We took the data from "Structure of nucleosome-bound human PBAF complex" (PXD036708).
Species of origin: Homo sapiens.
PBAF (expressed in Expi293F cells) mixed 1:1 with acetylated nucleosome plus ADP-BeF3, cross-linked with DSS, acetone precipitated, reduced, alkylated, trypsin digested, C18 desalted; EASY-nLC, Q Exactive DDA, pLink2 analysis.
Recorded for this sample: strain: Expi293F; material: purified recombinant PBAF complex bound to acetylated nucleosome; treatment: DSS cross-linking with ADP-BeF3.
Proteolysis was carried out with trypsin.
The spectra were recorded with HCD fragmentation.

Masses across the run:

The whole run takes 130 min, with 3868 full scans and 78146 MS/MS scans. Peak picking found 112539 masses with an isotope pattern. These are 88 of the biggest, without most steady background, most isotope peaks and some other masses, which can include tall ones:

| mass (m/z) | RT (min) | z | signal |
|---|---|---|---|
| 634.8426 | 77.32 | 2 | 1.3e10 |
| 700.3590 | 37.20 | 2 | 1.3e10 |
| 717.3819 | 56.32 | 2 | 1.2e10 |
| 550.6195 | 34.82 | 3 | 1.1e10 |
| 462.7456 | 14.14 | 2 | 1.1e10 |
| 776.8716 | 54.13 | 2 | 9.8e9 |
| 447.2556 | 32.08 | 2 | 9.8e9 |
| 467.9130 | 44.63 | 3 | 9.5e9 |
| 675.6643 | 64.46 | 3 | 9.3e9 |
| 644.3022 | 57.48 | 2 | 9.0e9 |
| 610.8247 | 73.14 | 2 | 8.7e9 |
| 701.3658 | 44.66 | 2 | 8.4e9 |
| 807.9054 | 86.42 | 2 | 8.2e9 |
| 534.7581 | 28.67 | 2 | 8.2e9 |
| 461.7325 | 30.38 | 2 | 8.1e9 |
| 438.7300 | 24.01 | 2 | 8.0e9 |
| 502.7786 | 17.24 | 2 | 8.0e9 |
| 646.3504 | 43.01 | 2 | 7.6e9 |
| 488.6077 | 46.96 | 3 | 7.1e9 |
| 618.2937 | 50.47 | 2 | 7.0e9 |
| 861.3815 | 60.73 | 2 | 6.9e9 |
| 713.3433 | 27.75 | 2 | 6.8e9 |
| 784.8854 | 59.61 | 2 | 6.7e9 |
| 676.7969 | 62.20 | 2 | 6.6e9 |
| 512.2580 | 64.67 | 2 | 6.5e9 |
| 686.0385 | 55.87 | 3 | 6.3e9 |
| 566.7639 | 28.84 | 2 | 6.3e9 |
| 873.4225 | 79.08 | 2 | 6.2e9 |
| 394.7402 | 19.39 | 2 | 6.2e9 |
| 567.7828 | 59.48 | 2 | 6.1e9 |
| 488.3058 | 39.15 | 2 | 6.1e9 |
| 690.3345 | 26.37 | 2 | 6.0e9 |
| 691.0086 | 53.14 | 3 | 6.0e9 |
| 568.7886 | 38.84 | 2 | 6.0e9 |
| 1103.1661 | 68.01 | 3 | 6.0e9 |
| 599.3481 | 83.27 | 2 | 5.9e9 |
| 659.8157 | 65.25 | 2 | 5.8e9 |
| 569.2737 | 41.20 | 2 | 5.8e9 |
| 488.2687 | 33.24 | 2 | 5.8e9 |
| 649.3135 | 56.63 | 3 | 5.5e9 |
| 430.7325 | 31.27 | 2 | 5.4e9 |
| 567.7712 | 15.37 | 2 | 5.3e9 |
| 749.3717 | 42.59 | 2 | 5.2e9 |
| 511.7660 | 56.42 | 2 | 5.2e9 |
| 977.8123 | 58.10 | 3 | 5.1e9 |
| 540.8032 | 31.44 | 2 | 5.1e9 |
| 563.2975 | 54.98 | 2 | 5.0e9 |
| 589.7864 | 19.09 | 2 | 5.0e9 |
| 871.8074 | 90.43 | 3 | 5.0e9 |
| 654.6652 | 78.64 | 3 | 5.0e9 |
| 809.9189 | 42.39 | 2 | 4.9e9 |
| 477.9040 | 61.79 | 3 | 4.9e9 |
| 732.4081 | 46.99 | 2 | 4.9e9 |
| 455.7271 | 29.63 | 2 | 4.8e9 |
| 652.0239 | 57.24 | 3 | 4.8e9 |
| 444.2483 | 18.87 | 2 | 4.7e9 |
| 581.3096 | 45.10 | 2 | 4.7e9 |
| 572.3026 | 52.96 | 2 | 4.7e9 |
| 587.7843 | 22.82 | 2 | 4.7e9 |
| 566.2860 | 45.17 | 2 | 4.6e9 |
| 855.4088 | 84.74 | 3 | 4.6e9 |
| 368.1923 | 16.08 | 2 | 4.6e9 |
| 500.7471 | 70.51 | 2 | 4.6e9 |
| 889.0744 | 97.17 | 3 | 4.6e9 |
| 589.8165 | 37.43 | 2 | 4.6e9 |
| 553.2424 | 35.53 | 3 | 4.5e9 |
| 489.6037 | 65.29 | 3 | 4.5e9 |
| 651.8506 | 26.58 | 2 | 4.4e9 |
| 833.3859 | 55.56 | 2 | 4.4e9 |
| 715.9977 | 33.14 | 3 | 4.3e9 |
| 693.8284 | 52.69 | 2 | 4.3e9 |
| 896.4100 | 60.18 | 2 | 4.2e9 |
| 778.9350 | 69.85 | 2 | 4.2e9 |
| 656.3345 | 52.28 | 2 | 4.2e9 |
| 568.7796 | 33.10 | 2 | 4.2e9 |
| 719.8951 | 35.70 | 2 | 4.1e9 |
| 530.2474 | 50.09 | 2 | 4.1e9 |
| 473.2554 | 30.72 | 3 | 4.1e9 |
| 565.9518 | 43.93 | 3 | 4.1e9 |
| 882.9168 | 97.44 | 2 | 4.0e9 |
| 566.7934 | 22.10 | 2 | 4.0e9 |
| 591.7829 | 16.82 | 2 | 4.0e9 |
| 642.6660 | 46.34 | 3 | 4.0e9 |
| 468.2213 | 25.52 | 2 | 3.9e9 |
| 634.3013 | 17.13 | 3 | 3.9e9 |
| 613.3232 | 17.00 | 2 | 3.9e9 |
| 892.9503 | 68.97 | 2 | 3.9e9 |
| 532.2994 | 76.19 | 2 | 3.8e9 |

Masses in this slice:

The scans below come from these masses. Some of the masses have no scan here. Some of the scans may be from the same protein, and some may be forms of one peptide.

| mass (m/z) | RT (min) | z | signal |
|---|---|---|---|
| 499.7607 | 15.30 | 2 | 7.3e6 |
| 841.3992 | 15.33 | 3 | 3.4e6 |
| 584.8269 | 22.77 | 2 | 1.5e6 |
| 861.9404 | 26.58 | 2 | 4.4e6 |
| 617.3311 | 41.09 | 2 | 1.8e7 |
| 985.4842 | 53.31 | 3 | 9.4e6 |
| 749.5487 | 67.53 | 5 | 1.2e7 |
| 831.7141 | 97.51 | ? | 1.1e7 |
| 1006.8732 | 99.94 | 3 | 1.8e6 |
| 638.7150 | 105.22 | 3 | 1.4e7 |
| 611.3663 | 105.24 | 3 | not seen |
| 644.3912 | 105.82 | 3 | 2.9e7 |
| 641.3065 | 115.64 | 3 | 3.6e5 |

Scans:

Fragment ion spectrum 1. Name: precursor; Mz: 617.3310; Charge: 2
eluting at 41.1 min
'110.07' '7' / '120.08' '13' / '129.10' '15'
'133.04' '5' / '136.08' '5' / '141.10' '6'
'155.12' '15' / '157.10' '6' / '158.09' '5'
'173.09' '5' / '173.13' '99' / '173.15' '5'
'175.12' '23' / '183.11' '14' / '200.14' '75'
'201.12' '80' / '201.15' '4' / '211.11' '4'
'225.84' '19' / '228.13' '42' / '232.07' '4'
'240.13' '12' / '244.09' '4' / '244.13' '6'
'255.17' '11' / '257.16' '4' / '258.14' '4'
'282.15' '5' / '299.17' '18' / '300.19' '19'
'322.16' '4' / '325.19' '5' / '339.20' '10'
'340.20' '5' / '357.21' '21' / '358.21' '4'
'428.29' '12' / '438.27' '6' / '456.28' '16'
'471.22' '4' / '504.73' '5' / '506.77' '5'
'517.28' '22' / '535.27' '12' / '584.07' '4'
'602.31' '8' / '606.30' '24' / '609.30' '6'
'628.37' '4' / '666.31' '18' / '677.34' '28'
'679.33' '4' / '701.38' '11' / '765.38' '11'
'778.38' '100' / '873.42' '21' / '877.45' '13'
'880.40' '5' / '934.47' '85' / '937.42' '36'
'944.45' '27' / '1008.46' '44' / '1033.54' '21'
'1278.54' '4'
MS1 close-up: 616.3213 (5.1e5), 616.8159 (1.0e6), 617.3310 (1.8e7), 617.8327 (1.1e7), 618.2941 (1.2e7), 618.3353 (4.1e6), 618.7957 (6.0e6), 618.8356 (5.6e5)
Match: SLVGVTAAC(cam)TVR
Est. probability: 99%
Other candidates: none in contention
Identified fragments:
129.10	int. VG-28
133.04	imm(C(cam))
157.10	int. VG
158.09	y_1-17
173.09	int. TA
173.13	a_2
175.12	y_1
183.11	b_2-18
201.12	b_2
232.07	int. AC(cam)
240.13	int. GVT-18
244.13	int. TAA
257.16	y_2-17
258.14	int. GVT
300.19	b_3
339.20	b_4-18
357.21	b_4
358.21	y_3-17
428.29	a_5
438.27	b_5-18
456.28	b_5
517.28	y_10^2+
535.27	y_4
606.30	y_5
628.37	b_7
677.34	y_6
778.38	y_7
877.45	y_8
934.47	y_9
1033.54	y_10
Probable co-eluting peptide: NLAGDVC(cam)AIM(ox)R (2+), giving b_2 228.13, b_3 299.17, y_2 322.16, b_5 471.22, y_5 666.31, y_6 765.38, y_7 880.40, y_8 937.42, y_9 1008.46

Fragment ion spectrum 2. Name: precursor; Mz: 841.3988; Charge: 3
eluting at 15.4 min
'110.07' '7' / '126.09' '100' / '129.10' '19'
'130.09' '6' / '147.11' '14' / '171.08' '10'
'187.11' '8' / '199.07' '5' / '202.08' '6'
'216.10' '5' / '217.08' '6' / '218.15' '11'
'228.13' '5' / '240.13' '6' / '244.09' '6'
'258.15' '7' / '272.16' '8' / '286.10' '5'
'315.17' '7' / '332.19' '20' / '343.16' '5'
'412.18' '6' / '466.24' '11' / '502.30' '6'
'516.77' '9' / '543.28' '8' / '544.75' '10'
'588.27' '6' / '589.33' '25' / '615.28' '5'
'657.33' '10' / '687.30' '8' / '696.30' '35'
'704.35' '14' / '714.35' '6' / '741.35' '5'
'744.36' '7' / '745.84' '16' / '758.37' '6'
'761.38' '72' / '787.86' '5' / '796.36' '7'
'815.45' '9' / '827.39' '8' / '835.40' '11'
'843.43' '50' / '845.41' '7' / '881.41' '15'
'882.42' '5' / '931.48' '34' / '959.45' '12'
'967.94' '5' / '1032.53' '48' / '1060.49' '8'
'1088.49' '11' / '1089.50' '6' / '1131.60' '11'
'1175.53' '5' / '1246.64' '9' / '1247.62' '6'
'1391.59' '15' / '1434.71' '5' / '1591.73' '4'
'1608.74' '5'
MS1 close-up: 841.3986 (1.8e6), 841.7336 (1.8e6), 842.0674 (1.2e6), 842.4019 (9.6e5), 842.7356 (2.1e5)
Match: no reliable match

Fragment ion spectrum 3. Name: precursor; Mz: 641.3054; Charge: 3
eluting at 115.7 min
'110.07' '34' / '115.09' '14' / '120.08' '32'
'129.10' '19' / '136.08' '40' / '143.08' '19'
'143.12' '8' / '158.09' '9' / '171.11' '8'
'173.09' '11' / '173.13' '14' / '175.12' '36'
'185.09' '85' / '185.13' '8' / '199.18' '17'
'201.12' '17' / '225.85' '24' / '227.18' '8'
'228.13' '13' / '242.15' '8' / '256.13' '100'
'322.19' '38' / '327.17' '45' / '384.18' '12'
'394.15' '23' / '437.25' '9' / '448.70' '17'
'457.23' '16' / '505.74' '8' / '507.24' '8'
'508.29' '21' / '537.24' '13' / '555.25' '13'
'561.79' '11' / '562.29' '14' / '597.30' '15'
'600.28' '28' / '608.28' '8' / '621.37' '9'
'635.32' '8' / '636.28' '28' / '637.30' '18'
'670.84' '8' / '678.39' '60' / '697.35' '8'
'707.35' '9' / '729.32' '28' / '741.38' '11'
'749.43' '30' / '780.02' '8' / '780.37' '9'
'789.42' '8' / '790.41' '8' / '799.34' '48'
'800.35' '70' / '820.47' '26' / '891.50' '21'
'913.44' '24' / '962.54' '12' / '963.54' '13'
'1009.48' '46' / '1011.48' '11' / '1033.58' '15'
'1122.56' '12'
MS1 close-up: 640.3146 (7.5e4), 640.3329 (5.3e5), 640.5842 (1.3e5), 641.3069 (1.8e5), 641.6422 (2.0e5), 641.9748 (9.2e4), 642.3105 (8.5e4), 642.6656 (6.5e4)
Match: C(pyrocam)IHLEYPLLAEYDFR
Est. probability: 70%
Other candidates: none in contention
Identified fragments:
110.07	imm(H)
120.08	imm(F)
136.08	imm(Y)
158.09	y_1-17
175.12	y_1
185.13	int. LA
199.18	int. LL-28
227.18	int. LL
322.19	y_2
394.15	b_3
448.70	b_7^2+
457.23	y_7^2+
507.24	b_4
561.79	b_9^2+
562.29	y_9^2+
597.30	b_10^2+
600.28	y_4
608.28	a_5
635.32	y_10-17^2+
636.28	b_5
729.32	y_5
799.34	b_6
800.35	y_6
913.44	y_7
1009.48	b_8
1122.56	b_9

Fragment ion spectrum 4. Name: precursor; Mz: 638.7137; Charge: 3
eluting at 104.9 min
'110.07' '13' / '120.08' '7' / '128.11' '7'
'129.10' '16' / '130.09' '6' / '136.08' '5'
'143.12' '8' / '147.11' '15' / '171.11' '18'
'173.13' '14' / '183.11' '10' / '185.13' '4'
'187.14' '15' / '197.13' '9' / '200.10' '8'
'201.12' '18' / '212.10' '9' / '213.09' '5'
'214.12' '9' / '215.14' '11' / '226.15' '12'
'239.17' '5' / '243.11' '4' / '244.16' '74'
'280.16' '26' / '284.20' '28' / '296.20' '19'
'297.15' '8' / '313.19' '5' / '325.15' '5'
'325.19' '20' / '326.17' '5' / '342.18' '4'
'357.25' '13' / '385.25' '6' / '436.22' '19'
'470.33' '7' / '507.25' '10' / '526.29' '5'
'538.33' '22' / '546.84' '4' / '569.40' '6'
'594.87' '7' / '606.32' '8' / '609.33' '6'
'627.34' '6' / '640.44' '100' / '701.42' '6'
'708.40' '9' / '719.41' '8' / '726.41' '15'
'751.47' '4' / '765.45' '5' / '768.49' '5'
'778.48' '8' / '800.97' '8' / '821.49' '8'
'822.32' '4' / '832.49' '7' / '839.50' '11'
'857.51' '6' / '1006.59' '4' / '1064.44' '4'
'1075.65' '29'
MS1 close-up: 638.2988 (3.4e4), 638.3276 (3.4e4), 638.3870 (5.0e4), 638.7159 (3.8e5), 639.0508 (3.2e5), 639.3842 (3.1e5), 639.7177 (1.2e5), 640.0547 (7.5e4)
Match: VTIAQGGVLPN(-nh3)IQAVLLPK
Est. probability: 70%
Other candidates: none in contention
Identified fragments:
129.10	y_1-18
130.09	y_1-17
143.12	int. AV-28
147.11	y_1
171.11	int. AV
173.13	a_2
183.11	b_2-18
185.13	int. IA
187.14	int. TI-28
197.13	int. TI-18
200.10	int. AQ
201.12	b_2
214.12	int. GGV
215.14	int. TI
226.15	y_2-18
243.11	int. QGG
244.16	y_2
284.20	int. AVL
296.20	b_3-18
313.19	int. IAQ
342.18	int. QGGV
357.25	y_3
385.25	b_4
436.22	int. PN(-nh3)IQ
470.33	y_4
507.25	int. PN(-nh3)IQA
538.33	y_10^2+
569.40	y_5
594.87	y_11^2+
606.32	int. PN(-nh3)IQAV
609.33	b_7-18
627.34	b_7
640.44	y_6
701.42	y_14^2+
708.40	b_8-18
726.41	b_8
751.47	y_7-17
765.45	y_15^2+
768.49	y_7
800.97	y_16^2+
821.49	b_9-18
839.50	b_9
857.51	y_17^2+
1075.65	y_10

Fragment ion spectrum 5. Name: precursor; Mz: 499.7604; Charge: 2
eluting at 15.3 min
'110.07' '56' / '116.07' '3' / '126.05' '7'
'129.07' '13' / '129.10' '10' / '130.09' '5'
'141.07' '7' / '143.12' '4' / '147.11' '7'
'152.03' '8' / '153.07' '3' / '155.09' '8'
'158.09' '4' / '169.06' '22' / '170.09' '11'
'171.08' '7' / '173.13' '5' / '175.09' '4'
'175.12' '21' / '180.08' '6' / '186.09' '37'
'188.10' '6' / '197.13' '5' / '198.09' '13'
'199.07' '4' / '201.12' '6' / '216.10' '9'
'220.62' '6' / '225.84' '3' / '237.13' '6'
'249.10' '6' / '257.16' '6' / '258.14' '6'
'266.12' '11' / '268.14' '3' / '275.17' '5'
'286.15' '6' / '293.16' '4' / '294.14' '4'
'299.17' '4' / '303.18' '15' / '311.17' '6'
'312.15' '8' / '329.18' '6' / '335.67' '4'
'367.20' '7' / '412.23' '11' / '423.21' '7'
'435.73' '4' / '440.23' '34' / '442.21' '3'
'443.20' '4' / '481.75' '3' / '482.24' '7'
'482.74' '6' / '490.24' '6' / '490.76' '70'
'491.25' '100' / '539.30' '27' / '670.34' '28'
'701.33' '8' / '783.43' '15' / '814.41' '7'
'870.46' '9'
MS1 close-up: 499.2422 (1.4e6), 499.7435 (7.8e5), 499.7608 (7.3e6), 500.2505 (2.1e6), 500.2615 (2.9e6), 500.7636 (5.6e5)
Match: QSLMVHQR
Est. probability: 70%
Other candidates: none in contention
Identified fragments:
110.07	imm(H)
158.09	y_1-17
173.13	int. SL-28
175.12	y_1
188.10	a_2
198.09	b_2-18
199.07	b_2-17
201.12	int. SL
216.10	b_2
237.13	int. VH
286.15	y_2-17
303.18	y_2
311.17	b_3-18
312.15	b_3-17
329.18	b_3
335.67	y_5^2+
423.21	y_3-17
435.73	y_7^2+
440.23	y_3
442.21	b_4-18
443.20	b_4-17
490.76	precursor-18^2+
491.25	precursor-17^2+
539.30	y_4
670.34	y_5
783.43	y_6
870.46	y_7

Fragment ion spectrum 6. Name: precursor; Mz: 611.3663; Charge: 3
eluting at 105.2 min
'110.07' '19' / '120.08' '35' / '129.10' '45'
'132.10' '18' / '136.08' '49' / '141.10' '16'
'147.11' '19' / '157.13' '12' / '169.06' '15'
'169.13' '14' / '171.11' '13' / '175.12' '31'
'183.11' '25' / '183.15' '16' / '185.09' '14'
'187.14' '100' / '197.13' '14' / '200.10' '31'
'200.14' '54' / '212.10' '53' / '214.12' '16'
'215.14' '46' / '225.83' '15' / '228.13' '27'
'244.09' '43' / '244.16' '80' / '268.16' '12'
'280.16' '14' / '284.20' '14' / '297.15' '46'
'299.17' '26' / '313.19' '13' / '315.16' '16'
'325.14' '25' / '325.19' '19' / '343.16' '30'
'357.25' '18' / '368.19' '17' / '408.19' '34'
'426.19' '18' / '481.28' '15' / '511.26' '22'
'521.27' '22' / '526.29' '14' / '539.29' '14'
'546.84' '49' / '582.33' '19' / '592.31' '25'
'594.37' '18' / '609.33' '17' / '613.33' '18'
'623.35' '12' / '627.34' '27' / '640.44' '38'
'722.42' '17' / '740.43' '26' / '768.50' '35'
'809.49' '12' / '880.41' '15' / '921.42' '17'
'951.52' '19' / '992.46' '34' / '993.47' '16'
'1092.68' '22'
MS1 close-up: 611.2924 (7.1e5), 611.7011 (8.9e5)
Match: TIAQGGVLPNIQAVLLPK
Est. probability: 99%
Other candidates: none in contention
Identified fragments:
129.10	y_1-18
147.11	y_1
187.14	a_2
197.13	b_2-18
214.12	int. GGV
215.14	b_2
244.16	y_2
268.16	b_3-18
284.20	int. AVL
299.17	int. QAV
313.19	int. IAQ
357.25	y_3
546.84	y_10^2+
609.33	b_7-18
623.35	int. PNIQAV
627.34	b_7
640.44	y_6
722.42	b_8-18
740.43	b_8
768.50	y_7
809.49	y_16^2+
951.52	b_10
1092.68	y_10

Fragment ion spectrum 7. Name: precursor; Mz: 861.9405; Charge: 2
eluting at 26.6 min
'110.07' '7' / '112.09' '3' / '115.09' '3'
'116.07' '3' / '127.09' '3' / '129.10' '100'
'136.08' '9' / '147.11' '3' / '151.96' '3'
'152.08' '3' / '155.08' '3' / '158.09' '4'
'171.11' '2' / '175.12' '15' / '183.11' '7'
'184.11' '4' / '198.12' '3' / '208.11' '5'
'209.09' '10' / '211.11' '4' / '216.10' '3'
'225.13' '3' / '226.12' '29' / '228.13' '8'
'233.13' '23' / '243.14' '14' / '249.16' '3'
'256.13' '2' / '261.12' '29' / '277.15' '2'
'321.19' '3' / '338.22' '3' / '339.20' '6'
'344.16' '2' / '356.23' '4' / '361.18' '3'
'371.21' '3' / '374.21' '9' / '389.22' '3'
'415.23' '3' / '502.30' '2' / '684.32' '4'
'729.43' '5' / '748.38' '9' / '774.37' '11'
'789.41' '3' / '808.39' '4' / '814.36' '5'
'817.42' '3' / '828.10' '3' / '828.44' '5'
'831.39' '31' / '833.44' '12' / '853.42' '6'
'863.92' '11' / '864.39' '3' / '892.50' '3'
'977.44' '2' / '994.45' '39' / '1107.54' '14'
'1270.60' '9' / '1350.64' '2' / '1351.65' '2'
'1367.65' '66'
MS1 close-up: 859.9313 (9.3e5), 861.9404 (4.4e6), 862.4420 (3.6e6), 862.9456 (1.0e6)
Match: LNKPYIYGPTSQGER
Est. probability: 99%
Other candidates: none in contention
Identified fragments:
112.09	imm(R-17)
127.09	int. GP-28
136.08	imm(Y)
155.08	int. GP
158.09	y_1-17
175.12	y_1
211.11	b_2-17
216.10	int. SQ
228.13	b_2
233.13	int. PY-28
243.14	int. NK
249.16	int. YI-28
256.13	int. GPT
261.12	int. PY
277.15	int. YI
338.22	b_3-18
339.20	b_3-17
344.16	y_3-17
356.23	b_3
361.18	y_3
374.21	int. PYI
389.22	int. KPY
502.30	int. KPYI
729.43	b_6
748.38	y_13^2+
774.37	y_7
814.36	y_8-17
831.39	y_8
853.42	precursor-17^2+
892.50	b_7
994.45	y_9
1107.54	y_10
1270.60	y_11
1350.64	y_12-17
1351.65	y_12-17 iso1
1367.65	y_12

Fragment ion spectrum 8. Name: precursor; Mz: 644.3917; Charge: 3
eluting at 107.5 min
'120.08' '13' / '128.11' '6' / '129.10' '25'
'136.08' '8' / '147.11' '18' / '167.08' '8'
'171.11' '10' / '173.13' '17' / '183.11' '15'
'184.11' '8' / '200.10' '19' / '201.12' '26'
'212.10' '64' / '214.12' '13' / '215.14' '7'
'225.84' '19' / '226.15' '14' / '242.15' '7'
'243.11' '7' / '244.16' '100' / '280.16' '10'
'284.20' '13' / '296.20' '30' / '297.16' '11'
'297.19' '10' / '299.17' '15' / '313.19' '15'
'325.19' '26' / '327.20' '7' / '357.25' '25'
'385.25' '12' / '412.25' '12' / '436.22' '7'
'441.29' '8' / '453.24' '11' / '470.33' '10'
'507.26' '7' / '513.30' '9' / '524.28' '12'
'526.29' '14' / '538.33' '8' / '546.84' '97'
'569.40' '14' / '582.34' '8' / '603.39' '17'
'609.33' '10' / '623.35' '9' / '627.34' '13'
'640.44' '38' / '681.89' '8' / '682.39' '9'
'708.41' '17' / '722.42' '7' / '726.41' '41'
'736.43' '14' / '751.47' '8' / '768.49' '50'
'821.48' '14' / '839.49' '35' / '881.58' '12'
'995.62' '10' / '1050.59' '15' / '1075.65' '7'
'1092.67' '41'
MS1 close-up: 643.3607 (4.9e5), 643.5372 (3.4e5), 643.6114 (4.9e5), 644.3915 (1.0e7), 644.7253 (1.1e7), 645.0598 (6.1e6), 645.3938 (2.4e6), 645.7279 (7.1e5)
Compared with scan 6, this peptide measures about 99.08 Da heavier. Shared peaks include scan 6's y_1, y_2, y_3, y_6, y_7, y_10 and y_10^2+. Moved by the same mass: that scan's b_7 to 726.41 (b_8 here), b_8 to 839.49 (b_9 here), b_10 to 1050.59 (b_11 here).
Match: VTIAQGGVLPNIQAVLLPK
Est. probability: 99%
Other candidates: none in contention
Identified fragments:
129.10	y_1-18
147.11	y_1
171.11	int. AV
173.13	a_2
183.11	b_2-18
184.11	int. PN-28
200.10	int. AQ
201.12	b_2
212.10	int. PN
214.12	int. GGV
215.14	int. TI
226.15	y_2-18
242.15	int. IQ
243.11	int. QGG
244.16	y_2
284.20	int. AVL
296.20	b_3-18
299.17	int. QAV
313.19	int. IAQ
325.19	int. LPN
327.20	int. GGVL
357.25	y_3
385.25	b_4
412.25	int. IQAV
441.29	y_8^2+
470.33	y_4
513.30	b_5
524.28	int. PNIQA
538.33	y_10-17^2+
546.84	y_10^2+
569.40	y_5
603.39	y_11^2+
609.33	b_7-18
623.35	int. PNIQAV
627.34	b_7
640.44	y_6
708.41	b_8-18
726.41	b_8
751.47	y_7-17
768.49	y_7
821.48	b_9-18
839.49	b_9
881.58	y_8
995.62	y_9
1050.59	b_11
1075.65	y_10-17
1092.67	y_10

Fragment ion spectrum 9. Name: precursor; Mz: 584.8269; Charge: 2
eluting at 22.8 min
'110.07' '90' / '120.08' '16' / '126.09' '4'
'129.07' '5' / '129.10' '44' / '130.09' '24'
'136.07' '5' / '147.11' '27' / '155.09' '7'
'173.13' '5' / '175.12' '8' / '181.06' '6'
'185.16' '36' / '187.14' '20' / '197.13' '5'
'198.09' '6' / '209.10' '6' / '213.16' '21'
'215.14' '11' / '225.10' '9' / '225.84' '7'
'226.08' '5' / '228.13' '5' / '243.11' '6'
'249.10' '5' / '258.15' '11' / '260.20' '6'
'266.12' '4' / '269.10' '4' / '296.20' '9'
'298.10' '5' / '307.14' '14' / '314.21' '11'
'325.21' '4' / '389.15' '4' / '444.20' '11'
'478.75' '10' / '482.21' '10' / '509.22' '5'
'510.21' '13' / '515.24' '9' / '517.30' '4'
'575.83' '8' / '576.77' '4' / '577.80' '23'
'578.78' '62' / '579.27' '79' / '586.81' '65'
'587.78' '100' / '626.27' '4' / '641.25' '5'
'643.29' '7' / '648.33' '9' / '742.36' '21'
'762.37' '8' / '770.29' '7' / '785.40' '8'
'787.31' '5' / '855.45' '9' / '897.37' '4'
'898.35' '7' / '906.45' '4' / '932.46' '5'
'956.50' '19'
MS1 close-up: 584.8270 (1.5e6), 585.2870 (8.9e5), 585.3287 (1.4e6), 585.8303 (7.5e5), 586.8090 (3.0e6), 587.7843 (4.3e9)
Match: VLTIVQAHC(cam)K
Est. probability: 99%
Other candidates: none in contention
Identified fragments:
110.07	imm(H)
129.10	y_1-18
130.09	y_1-17
147.11	y_1
185.16	a_2
213.16	b_2
296.20	b_3-18
307.14	y_2
314.21	b_3
444.20	y_3
478.75	y_8^2+
515.24	y_4
575.83	precursor-18^2+
626.27	y_5-17
643.29	y_5
742.36	y_6
855.45	y_7
956.50	y_8

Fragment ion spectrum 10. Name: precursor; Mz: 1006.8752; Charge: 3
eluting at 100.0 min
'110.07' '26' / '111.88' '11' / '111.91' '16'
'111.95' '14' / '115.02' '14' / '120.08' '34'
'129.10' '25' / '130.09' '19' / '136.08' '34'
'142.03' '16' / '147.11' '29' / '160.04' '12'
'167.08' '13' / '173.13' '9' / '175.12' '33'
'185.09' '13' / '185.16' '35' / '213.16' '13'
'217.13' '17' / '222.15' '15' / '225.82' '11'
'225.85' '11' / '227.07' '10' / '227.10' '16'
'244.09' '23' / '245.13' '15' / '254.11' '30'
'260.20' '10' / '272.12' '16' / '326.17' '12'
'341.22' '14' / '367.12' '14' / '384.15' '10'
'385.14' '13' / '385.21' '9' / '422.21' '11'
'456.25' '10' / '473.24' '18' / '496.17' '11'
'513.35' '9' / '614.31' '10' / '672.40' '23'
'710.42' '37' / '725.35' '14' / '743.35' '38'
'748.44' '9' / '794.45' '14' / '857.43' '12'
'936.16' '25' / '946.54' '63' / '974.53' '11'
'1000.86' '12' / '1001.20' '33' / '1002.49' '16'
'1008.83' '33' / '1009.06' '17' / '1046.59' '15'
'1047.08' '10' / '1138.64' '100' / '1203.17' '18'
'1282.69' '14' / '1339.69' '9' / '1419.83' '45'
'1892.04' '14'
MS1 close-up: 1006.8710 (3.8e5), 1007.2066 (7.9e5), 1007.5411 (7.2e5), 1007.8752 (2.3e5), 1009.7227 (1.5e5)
Match: LVQN(deam)GTEPSSLPFLDPNARPLVPEVSIK
Est. probability: 85%
Other candidates: none in contention
Identified fragments:
120.08	imm(F)
129.10	y_1-18
130.09	y_1-17
147.11	y_1
167.08	int. PS-18
185.09	int. PS
185.16	a_2
213.16	b_2
217.13	int. PF-28
227.10	int. EP
244.09	int. QN(deam)
245.13	int. PF
254.11	int. PSS-18
260.20	y_2
272.12	int. PSS
326.17	int. LDP
341.22	b_3
385.21	int. PSSL
456.25	b_4
473.24	int. PFLD
614.31	b_6
672.40	y_6
710.42	y_13^2+
725.35	b_7-18
743.35	b_7
936.16	y_26^3+
946.54	y_17^2+
1000.86	precursor-18^3+
1001.20	precursor-17^3+
1046.59	y_19^2+
1138.64	y_21^2+
1203.17	y_22^2+
1339.69	y_25^2+
1419.83	y_13
1892.04	y_17

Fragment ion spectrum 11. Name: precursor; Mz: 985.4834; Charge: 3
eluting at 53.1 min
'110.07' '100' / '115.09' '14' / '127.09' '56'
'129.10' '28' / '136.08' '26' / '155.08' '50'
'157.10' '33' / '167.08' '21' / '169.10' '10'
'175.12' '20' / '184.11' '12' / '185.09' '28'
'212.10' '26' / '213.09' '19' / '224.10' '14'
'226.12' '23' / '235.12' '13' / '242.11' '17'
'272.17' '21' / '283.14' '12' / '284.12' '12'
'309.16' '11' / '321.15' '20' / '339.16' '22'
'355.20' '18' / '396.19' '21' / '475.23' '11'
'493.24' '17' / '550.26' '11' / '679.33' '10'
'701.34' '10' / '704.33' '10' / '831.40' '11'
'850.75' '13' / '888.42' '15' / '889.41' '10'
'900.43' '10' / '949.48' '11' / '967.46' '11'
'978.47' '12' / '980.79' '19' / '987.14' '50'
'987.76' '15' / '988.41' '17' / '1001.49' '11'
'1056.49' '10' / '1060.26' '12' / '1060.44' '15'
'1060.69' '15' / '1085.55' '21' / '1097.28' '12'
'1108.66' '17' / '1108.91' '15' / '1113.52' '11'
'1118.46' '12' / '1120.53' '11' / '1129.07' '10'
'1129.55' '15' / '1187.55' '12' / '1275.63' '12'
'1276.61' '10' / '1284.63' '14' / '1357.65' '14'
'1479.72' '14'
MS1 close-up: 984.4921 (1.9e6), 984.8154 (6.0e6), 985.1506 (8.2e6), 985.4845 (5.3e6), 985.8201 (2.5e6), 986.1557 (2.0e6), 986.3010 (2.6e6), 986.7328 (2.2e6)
Match: SPGPGPGPGAGAEPGATGGSSHFISSRTRSSK isolated at M+3
Est. probability: 85%
Other candidates: none in contention
Identified fragments:
110.07	imm(H)
129.10	y_1-18
157.10	a_2
167.08	b_2-18
185.09	b_2
212.10	int. GPG
224.10	b_3-18
226.12	int. PGA
242.11	b_3
283.14	int. GPGA
284.12	int. EPG
309.16	int. PGPG
321.15	b_4-18
339.16	b_4
396.19	b_5
475.23	b_6-18
493.24	b_6
550.26	b_7
704.33	b_9
978.47	precursor-18^3+
1187.55	b_27^2+

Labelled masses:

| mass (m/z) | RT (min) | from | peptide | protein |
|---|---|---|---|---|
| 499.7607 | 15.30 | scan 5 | QSLMVHQR (uncertain) | - |
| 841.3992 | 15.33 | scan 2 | unknown | - |
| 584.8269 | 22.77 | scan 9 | VLTIVQAHC(cam)K | ERCC3 |
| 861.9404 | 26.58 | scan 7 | LNKPYIYGPTSQGER | ERCC3 |
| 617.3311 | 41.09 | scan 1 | SLVGVTAAC(cam)TVR | ERCC3 |
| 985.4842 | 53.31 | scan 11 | SPGPGPGPGAGAEPGATGGSSHFISSRTRSSK isolated at M+3 | ATAD2B |
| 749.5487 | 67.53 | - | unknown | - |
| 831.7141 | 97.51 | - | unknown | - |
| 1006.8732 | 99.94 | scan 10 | LVQN(deam)GTEPSSLPFLDPNARPLVPEVSIK | CAD |
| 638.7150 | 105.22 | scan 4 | VTIAQGGVLPN(-nh3)IQAVLLPK (uncertain) | H2AC4 (or a close relative), if the peptide is right |
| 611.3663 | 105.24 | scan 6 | TIAQGGVLPNIQAVLLPK | H2AC4 (or a close relative) |
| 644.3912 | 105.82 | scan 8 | VTIAQGGVLPNIQAVLLPK | H2AC4 (or a close relative) |
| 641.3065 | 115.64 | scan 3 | C(pyrocam)IHLEYPLLAEYDFR (uncertain) | ERCC3, if the peptide is right |

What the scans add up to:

- Scans 1, 7 and 9: 3 peptides of General transcription and DNA repair factor IIH helicase/translocase subunit XPB (ERCC3, P19447). These scans cover residues 347-358, 454-463 and 575-589 of its 782 residues. Scan 3 may belong here too.
- Scans 6 and 8: 2 peptides of Histone H2A type 1-B/E (H2AC4, P04908). These scans cover residues 101-119 of its 130 residues. Each could also come from a close relative. Scan 4 may belong here too.